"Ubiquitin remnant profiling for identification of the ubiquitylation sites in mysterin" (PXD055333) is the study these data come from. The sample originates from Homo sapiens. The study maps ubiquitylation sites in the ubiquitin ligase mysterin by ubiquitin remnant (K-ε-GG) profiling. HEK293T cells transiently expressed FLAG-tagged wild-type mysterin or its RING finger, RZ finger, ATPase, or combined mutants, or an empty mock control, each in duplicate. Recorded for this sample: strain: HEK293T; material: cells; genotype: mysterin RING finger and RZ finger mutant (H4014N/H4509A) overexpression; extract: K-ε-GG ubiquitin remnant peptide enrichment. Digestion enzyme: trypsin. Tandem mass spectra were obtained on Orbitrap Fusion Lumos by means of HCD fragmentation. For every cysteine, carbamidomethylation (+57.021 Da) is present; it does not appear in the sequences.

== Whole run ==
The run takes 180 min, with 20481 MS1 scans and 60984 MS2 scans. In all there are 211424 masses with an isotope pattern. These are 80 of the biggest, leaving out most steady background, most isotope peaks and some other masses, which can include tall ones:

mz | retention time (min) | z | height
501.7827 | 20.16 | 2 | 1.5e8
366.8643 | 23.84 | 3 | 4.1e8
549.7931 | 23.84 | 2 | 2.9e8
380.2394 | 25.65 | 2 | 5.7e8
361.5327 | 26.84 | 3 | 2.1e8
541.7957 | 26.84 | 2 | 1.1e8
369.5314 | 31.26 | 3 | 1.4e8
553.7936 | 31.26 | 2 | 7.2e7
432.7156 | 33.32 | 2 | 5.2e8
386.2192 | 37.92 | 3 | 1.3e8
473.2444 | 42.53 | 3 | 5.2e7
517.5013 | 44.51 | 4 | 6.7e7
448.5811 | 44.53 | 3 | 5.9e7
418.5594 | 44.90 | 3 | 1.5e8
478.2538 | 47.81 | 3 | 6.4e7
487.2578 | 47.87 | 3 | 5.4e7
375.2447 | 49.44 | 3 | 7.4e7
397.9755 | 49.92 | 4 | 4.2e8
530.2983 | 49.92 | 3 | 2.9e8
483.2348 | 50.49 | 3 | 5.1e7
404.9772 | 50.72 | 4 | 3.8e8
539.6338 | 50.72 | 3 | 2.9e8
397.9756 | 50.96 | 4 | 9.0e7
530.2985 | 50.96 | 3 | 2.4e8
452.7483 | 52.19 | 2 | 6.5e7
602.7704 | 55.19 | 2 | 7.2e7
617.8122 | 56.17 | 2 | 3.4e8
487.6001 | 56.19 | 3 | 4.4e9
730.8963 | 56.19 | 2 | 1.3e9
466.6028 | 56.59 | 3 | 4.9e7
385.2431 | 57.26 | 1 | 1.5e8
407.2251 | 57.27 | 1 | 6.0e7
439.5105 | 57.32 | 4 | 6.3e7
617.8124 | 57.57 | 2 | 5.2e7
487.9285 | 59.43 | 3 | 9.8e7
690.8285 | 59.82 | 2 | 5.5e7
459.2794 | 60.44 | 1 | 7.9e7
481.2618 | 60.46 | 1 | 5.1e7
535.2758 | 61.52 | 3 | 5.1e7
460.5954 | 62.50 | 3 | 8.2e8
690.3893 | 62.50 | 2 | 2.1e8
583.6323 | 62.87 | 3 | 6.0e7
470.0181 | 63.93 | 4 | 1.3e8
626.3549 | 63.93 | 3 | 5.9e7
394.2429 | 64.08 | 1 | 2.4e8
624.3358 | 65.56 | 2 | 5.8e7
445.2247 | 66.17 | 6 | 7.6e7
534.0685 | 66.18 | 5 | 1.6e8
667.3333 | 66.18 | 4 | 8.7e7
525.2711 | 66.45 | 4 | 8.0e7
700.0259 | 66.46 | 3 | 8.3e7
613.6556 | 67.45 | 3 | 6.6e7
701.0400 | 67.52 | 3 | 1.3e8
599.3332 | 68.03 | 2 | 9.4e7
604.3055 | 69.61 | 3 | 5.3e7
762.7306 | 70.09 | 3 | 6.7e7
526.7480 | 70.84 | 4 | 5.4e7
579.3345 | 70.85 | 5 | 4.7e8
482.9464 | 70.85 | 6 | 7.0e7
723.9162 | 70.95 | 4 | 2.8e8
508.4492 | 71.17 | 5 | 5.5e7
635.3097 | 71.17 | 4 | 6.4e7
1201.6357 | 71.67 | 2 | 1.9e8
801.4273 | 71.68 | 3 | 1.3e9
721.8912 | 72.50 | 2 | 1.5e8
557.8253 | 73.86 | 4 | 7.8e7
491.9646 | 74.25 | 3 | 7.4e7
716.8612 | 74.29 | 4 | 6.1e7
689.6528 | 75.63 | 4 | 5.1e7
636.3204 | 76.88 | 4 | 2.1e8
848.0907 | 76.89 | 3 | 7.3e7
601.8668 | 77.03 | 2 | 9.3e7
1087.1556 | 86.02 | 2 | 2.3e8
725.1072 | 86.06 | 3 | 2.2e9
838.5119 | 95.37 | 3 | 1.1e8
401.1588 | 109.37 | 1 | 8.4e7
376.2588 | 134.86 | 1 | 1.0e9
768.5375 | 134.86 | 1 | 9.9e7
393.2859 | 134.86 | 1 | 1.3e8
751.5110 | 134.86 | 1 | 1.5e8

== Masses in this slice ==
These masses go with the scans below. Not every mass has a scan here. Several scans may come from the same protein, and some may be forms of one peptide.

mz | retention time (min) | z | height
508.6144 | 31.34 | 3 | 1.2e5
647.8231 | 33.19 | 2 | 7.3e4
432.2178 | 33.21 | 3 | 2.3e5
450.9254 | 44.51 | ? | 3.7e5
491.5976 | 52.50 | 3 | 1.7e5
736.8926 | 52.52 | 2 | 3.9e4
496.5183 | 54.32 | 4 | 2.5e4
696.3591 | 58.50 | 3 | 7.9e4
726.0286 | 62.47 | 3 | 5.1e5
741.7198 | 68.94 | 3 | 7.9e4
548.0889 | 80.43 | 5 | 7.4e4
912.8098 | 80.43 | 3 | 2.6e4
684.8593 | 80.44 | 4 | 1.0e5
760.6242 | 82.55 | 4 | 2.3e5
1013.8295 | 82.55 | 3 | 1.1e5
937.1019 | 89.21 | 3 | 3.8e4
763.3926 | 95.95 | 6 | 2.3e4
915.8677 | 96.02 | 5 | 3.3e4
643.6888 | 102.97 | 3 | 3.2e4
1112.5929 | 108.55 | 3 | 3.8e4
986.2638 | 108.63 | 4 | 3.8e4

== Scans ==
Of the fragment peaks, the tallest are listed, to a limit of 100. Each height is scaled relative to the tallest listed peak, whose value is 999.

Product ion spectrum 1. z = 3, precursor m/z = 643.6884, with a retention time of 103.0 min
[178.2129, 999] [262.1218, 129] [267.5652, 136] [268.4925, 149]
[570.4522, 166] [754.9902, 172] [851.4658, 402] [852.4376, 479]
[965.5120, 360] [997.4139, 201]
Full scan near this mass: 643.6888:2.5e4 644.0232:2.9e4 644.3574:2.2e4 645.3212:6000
Peak assignments: 851.4658 -> y6, 852.4376 -> b7, 965.5120 -> b8
Leading candidate: DLEHLMLLIGELYK[GG]K
Chance of being right: 50%
Other contenders: DLEHLMLLIGELYKK[GG], 5%; anything else, 45%
The doubt is over which residue is modified.

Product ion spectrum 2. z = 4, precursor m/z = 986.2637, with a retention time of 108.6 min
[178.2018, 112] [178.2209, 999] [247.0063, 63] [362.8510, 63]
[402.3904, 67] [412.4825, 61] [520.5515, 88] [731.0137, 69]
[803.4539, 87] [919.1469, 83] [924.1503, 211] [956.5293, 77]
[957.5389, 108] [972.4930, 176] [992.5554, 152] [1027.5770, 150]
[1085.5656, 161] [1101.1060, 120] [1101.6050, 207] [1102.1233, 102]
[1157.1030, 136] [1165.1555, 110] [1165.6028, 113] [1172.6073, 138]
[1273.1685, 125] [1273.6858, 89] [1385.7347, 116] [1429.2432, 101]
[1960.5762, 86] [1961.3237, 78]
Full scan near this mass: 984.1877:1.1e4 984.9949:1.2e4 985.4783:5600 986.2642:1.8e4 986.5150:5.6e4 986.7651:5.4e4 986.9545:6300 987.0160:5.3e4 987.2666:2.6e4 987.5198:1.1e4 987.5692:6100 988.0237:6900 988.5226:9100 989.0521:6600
Peak assignments: 803.4539 -> y5, 924.1503 -> y24+++, 956.5293 -> y15++, 972.4930 -> b10, 1027.5770 -> y17++, 1085.5656 -> b11, 1101.1060 -> y18++, 1101.6050 -> y18++ isotope, 1172.6073 -> b12, 1385.7347 -> y24++, 1429.2432 -> y25++
Leading candidate: LPSGLGCSTVLSPEGSAQFAAQIFGLSNHLVWSK[GG]LR
Chance of being right: 60%
Other contenders: anything else, 40%

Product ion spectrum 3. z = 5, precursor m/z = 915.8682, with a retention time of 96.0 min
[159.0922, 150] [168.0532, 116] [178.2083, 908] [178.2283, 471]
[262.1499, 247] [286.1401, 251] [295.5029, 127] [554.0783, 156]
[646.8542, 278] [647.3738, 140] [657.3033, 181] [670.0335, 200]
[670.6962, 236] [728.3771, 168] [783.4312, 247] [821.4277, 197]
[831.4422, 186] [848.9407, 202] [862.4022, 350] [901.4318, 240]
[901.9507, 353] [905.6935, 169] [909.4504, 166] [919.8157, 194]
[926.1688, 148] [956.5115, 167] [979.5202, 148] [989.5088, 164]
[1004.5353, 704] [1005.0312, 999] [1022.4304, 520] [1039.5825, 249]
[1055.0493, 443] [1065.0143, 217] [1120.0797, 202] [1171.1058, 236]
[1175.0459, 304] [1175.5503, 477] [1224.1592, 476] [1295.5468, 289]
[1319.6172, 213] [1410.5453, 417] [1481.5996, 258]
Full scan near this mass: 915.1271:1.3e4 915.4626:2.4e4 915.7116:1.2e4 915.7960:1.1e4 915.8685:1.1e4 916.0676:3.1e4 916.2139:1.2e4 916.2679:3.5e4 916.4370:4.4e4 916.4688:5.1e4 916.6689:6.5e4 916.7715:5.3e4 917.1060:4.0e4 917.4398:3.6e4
Peak assignments: 159.0922 -> immonium W, 646.8542 -> b11++, 670.0335 -> y18+++, 728.3771 -> b12++, 783.4312 -> y14++, 821.4277 -> b13++, 848.9407 -> y15++, 901.4318 -> b14++, 979.5202 -> b8, 1004.5353 -> y18++, 1005.0312 -> y18++ isotope, 1055.0493 -> y19++, 1065.0143 -> b17++, 1224.1592 -> y22++
Leading candidate: KNPFHLELALEYWCPTEPLQTPTIMGSYLGVAHQRPPQR
Chance of being right: 90%

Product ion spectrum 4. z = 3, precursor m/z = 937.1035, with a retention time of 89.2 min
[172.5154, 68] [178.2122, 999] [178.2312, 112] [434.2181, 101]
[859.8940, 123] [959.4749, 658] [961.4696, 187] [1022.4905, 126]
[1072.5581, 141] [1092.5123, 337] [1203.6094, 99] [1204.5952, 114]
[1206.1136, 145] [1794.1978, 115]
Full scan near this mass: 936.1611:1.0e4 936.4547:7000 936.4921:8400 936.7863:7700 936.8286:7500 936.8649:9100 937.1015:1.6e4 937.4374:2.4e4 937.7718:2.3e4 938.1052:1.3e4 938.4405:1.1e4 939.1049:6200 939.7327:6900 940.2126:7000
Peak assignments: 434.2181 -> y3, 959.4749 -> y7, 1072.5581 -> y8, 1092.5123 -> b9, 1203.6094 -> y9
Leading candidate: K[GG]CGETAFIAPQCEMIPIEWVCR
Chance of being right: 60%
Other contenders: anything else, 40%

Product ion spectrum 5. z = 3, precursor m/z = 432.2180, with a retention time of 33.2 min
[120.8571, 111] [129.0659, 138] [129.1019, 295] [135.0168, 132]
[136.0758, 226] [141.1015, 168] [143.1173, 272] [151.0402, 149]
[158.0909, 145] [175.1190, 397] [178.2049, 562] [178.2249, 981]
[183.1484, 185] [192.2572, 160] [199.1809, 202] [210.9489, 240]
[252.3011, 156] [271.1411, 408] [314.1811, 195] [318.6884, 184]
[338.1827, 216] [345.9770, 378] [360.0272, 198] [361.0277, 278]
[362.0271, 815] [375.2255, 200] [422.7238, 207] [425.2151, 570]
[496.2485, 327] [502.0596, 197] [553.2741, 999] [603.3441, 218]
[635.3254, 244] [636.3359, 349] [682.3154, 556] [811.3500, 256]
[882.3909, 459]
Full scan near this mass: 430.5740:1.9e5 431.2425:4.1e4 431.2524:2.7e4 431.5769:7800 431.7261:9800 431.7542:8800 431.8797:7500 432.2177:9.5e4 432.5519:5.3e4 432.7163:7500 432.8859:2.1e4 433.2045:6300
Peak assignments: 136.0758 -> immonium Y, 143.1173 -> a2, 158.0909 -> y1-NH3, 175.1190 -> y1, 338.1827 -> y2, 425.2151 -> y3, 496.2485 -> y4, 553.2741 -> y5, 682.3154 -> y6, 811.3500 -> y7, 882.3909 -> y8
Leading candidate: VAK[GG]AEEGASYR
Chance of being right: 99%

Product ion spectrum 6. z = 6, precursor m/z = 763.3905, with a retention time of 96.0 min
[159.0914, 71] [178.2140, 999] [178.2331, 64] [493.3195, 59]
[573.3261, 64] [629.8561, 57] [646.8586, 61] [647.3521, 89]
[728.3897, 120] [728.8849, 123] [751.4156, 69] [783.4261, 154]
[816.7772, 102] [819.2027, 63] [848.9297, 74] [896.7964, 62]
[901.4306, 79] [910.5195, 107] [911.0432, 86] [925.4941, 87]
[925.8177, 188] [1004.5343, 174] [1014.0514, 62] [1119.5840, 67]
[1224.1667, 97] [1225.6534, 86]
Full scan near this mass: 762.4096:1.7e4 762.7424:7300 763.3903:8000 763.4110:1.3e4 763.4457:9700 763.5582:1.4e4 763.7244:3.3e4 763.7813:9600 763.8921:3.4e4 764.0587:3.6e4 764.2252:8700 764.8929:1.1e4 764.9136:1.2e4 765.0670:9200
Same neutral mass as scan 3, in a different charge state and at about the same time. Shared peaks include that scan's b11++, b12++, b14++, y14++, y15++, y18++ and y22++.
Peak assignments: 159.0914 -> immonium W, 573.3261 -> y10++, 629.8561 -> y11++, 646.8586 -> b11++, 728.3897 -> b12++, 728.8849 -> b12++ isotope, 783.4261 -> y14++, 848.9297 -> y15++, 901.4306 -> b14++, 925.4941 -> y25+++, 1004.5343 -> y18++, 1224.1667 -> y22++
Leading candidate: KNPFHLELALEYWCPTEPLQTPTIMGSYLGVAHQRPPQR
Chance of being right: 60%
Other contenders: anything else, 40%

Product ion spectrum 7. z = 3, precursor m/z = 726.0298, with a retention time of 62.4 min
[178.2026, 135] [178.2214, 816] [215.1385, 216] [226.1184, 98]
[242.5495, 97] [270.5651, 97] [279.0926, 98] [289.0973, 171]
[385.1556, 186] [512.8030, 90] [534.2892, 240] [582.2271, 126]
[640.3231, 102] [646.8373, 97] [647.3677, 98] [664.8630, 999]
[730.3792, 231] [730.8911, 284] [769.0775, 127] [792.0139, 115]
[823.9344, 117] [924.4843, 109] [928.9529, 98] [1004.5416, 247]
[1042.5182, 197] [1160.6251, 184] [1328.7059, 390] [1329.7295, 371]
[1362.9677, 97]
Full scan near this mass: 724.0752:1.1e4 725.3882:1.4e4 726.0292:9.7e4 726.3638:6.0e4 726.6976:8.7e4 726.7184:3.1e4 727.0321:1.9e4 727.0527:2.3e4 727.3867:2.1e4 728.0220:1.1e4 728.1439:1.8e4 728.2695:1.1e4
Peak assignments: 215.1385 -> a2, 226.1184 -> PAG internal, 289.0973 -> CQ internal, 385.1556 -> b3-H2O, 534.2892 -> y5, 647.3677 -> y6, 664.8630 -> y12++, 730.3792 -> y13++, 1004.5416 -> y8, 1160.6251 -> y10, 1328.7059 -> y12
Leading candidate: ELCQSVMPAGVDK[GG]ISTAQK
Chance of being right: 90%

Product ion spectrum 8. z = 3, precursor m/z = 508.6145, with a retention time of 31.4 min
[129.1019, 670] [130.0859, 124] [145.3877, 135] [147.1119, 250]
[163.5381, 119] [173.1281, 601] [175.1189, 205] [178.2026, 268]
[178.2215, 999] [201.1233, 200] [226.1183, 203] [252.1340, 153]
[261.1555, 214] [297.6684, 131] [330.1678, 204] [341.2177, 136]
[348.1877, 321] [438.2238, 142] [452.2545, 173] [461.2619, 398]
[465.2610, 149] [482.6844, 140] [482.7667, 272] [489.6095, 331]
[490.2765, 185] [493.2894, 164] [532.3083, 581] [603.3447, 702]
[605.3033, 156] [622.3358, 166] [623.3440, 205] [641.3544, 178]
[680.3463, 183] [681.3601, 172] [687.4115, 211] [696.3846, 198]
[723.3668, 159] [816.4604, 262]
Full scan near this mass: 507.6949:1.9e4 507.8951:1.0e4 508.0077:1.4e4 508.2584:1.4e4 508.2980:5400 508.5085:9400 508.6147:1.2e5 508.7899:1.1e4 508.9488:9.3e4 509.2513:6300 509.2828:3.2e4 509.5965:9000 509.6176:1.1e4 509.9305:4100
Peak assignments: 129.1019 -> y1-H2O, 130.0859 -> y1-NH3, 147.1119 -> y1, 226.1183 -> b2-NH3, 261.1555 -> y2, 348.1877 -> y3, 493.2894 -> b4, 532.3083 -> y5, 603.3447 -> y6, 605.3033 -> b5-NH3, 622.3358 -> b5, 623.3440 -> b11-H2O++, 641.3544 -> y11++
Leading candidate: KNHLEGK[GG]AAISNK
Chance of being right: 99%

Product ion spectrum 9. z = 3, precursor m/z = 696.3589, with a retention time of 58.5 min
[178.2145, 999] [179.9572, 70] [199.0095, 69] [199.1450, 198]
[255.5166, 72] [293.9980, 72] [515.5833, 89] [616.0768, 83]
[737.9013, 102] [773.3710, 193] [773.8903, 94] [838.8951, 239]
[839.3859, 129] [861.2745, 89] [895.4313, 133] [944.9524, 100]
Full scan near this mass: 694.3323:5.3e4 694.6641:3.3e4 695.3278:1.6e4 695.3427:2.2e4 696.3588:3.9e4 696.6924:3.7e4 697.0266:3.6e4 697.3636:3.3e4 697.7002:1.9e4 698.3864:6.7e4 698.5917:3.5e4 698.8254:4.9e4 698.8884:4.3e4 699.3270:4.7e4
Peak assignments: 199.1450 -> b2, 773.3710 -> y13++, 838.8951 -> y14++, 895.4313 -> y15++, 944.9524 -> y16++
Leading candidate: VVVLMGSTSDLGHCEK[GG]IK
Chance of being right: 50%
Other contenders: VVVLMGSTSDLGHCEKIK[GG], 10%; anything else, 40%
The doubt is over which residue is modified.

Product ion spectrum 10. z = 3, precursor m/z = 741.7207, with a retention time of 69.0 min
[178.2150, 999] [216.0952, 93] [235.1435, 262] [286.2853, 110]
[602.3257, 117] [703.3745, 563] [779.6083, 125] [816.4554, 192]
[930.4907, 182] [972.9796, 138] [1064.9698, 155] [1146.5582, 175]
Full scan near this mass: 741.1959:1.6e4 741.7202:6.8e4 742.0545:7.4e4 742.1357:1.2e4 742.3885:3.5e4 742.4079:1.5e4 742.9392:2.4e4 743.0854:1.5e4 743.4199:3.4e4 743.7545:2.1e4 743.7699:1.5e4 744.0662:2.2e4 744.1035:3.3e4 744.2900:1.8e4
Peak assignments: 216.0952 -> TN internal, 235.1435 -> a2, 602.3257 -> y5, 703.3745 -> y6, 816.4554 -> y7, 930.4907 -> y8, 972.9796 -> b16-H2O++, 1146.5582 -> y10
Leading candidate: YVCK[GG]VLSLDTNITNQVNK
Chance of being right: 90%

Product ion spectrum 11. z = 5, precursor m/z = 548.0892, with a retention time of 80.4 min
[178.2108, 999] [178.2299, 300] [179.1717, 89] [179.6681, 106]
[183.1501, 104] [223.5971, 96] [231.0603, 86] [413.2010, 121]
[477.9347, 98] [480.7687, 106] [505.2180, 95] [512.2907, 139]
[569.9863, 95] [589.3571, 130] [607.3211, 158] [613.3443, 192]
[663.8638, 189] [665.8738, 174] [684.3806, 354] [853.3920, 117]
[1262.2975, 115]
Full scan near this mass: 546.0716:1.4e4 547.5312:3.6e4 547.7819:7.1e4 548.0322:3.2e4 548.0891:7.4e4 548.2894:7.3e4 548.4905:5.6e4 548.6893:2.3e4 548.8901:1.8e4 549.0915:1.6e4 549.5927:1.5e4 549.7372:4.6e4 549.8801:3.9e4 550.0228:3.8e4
Peak assignments: 231.0603 -> b2, 480.7687 -> y8++, 512.2907 -> y4, 613.3443 -> y5, 665.8738 -> y10++, 684.3806 -> y6, 853.3920 -> b7
Leading candidate: DDMIHQLPLLTEK[GG]QYIATIHSR
Chance of being right: 90%

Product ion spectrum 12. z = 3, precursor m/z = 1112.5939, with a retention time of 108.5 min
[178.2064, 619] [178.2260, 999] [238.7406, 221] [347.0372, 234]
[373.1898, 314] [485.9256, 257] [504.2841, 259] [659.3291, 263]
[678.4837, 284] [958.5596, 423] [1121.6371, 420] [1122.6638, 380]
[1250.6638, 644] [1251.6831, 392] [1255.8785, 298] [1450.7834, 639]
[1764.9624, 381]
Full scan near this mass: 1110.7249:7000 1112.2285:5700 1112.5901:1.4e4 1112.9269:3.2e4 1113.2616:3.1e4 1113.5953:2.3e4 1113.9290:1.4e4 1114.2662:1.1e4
Peak assignments: 504.2841 -> b5, 958.5596 -> y8, 1121.6371 -> y9, 1250.6638 -> y10, 1450.7834 -> y12, 1764.9624 -> y14
Leading candidate: TLAAFGK[GG]SPEIAASLWQSLEYTQILQTVR
Chance of being right: 60%
Other contenders: anything else, 40%

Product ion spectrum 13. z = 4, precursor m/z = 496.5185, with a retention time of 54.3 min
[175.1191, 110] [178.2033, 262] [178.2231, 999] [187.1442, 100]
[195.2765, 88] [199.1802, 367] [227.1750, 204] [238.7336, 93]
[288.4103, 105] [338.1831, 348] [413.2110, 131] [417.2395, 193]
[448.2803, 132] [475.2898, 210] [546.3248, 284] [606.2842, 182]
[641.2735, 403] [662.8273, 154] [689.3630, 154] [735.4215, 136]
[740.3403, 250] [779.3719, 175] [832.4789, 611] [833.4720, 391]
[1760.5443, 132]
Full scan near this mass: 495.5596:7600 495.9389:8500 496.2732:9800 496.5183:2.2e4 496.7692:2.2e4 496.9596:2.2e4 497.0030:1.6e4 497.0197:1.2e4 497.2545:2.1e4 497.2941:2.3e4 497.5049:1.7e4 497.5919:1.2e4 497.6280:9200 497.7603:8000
Peak assignments: 475.2898 -> y5, 546.3248 -> y6, 606.2842 -> b10++, 662.8273 -> b11++
Leading candidate: SDIK[GG]GQHTETLLAGSLAK
Chance of being right: 60%
Other contenders: anything else, 40%

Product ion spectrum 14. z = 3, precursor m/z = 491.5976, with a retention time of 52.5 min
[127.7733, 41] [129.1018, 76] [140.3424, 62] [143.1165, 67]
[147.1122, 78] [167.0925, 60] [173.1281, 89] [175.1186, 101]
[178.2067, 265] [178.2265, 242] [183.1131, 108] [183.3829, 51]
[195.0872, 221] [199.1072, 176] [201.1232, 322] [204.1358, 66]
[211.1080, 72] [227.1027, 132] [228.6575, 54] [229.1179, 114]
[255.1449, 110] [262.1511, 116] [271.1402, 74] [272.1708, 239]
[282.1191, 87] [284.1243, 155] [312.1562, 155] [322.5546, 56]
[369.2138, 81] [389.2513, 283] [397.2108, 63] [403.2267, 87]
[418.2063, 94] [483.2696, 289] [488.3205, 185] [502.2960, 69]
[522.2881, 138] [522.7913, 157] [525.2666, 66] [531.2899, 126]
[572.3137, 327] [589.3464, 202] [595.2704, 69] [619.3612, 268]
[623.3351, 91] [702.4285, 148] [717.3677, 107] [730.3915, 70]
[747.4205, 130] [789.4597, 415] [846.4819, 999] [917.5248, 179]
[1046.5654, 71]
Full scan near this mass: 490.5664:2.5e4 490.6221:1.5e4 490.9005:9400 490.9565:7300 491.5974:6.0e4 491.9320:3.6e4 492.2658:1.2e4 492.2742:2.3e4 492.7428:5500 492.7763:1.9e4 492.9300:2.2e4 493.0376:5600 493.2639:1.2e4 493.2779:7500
Peak assignments: 129.1018 -> y1-H2O, 147.1122 -> y1, 201.1232 -> a2, 211.1080 -> b2-H2O, 229.1179 -> b2, 284.1243 -> PEG internal, 312.1562 -> b3-H2O, 389.2513 -> y2, 397.2108 -> PEGL internal, 488.3205 -> y3, 525.2666 -> PEGLQ internal, 572.3137 -> y9++, 595.2704 -> b6-H2O, 619.3612 -> y4, 730.3915 -> y5-NH3, 747.4205 -> y5, 917.5248 -> y7, 1046.5654 -> y8
Leading candidate: EVTPEGLQMVK[GG]K
Chance of being right: 99%

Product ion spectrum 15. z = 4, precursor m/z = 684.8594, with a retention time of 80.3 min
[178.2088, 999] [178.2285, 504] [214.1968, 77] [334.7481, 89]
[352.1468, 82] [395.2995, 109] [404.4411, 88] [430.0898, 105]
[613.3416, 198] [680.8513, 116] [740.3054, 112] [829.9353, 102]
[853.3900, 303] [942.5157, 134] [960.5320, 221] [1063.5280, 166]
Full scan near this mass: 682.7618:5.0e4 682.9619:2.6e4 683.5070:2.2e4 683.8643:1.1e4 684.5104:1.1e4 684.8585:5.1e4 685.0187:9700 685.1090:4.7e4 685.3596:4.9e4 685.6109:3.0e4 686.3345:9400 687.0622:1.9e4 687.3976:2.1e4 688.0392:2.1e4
Peak assignments: 613.3416 -> y5, 740.3054 -> b6, 853.3900 -> b7, 942.5157 -> y15++, 960.5320 -> y8, 1063.5280 -> b9
Leading candidate: DDMIHQLPLLTEK[GG]QYIATIHSR
Chance of being right: 60%
Other contenders: anything else, 40%

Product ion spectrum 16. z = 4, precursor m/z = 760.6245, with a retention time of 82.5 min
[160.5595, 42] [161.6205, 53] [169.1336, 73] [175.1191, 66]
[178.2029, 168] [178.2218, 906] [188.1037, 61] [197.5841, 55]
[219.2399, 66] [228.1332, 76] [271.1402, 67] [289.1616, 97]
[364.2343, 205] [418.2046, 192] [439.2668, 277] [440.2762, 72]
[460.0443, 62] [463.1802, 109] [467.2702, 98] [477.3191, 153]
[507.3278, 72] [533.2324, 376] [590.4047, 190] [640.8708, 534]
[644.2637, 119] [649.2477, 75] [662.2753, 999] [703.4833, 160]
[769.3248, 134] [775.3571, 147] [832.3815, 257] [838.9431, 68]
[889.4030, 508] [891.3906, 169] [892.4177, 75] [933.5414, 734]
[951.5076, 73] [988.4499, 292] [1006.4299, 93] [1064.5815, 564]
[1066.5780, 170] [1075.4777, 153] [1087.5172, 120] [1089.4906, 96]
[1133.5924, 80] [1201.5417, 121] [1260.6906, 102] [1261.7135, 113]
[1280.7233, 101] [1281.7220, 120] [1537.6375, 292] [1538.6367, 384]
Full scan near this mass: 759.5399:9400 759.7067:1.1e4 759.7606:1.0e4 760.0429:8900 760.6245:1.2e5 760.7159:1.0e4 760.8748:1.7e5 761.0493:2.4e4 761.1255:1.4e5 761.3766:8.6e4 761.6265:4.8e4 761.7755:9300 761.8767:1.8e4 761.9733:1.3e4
Peak assignments: 175.1191 -> y1, 228.1332 -> GGI internal, 289.1616 -> y2, 364.2343 -> b3, 418.2046 -> y3, 439.2668 -> PVK[GG] internal, 463.1802 -> PYSD internal, 467.2702 -> b8++, 477.3191 -> b4, 533.2324 -> y4, 590.4047 -> b5, 644.2637 -> y5-H2O, 649.2477 -> PYSDGE internal, 662.2753 -> y5, 703.4833 -> b6, 769.3248 -> y14++, 775.3571 -> y6, 832.3815 -> y7, 889.4030 -> y8, 933.5414 -> b8, 988.4499 -> y17++, 1064.5815 -> b9, 1260.6906 -> b11, 1537.6375 -> y14, 1538.6367 -> y14 isotope
Leading candidate: LLHLLLDDMPVK[GG]PYSDGEGGIEDENR
Chance of being right: 99%

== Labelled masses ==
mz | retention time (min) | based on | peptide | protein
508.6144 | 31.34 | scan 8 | KNHLEGK[GG]AAISNK | PAICS
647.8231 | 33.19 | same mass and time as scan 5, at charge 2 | VAK[GG]AEEGASYR | POLE
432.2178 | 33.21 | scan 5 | VAK[GG]AEEGASYR | POLE
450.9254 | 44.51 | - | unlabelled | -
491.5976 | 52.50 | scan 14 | EVTPEGLQMVK[GG]K | PAICS
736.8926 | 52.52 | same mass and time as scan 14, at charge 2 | EVTPEGLQMVK[GG]K | PAICS
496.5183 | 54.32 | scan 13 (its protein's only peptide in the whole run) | SDIK[GG]GQHTETLLAGSLAK (uncertain) | GTF2H3, if the peptide is right (rests on one peptide)
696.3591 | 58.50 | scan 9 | VVVLMGSTSDLGHCEK[GG]IK (only a guess) | PAICS, if the peptide is right
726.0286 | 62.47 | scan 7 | ELCQSVMPAGVDK[GG]ISTAQK | NUP205
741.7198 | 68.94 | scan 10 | YVCK[GG]VLSLDTNITNQVNK | POLE
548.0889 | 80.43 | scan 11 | DDMIHQLPLLTEK[GG]QYIATIHSR | NUP205
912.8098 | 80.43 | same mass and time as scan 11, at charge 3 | DDMIHQLPLLTEK[GG]QYIATIHSR | NUP205
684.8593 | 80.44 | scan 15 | DDMIHQLPLLTEK[GG]QYIATIHSR (uncertain) | NUP205, if the peptide is right
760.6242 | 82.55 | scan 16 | LLHLLLDDMPVK[GG]PYSDGEGGIEDENR | NUP205
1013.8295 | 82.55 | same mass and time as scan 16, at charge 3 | LLHLLLDDMPVK[GG]PYSDGEGGIEDENR | NUP205
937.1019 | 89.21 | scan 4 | K[GG]CGETAFIAPQCEMIPIEWVCR (uncertain) | PAICS, if the peptide is right
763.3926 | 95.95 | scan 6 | KNPFHLELALEYWCPTEPLQTPTIMGSYLGVAHQRPPQR (uncertain) | NUP205, if the peptide is right
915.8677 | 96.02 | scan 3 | KNPFHLELALEYWCPTEPLQTPTIMGSYLGVAHQRPPQR | NUP205
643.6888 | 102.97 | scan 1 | DLEHLMLLIGELYK[GG]K (uncertain) | NUP205, if the peptide is right
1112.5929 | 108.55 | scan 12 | TLAAFGK[GG]SPEIAASLWQSLEYTQILQTVR (uncertain) | NUP205, if the peptide is right
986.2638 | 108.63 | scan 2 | LPSGLGCSTVLSPEGSAQFAAQIFGLSNHLVWSK[GG]LR (uncertain) | PAICS, if the peptide is right

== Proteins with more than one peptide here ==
- Scans 3, 7, 11 and 16: 4 peptides of Nuclear pore complex protein Nup205 (NUP205, Q92621). These scans cover residues 292-313, 452-490, 1139-1164 and 1853-1871 of its 2012 residues. Scans 1, 6, 12 and 15 may belong here too.
- Scans 5 and 10: 2 peptides of DNA polymerase epsilon catalytic subunit A (POLE, Q07864). These scans cover residues 1372-1382 and 2107-2124 of its 2286 residues.
- Scans 8 and 14: 2 peptides of Bifunctional phosphoribosylaminoimidazole carboxylase/phosphoribosylaminoimidazole succinocarboxamide synthetase (PAICS, P22234). These scans cover residues 47-59 and 236-247 of its 425 residues. Scans 2, 4 and 9 may belong here too.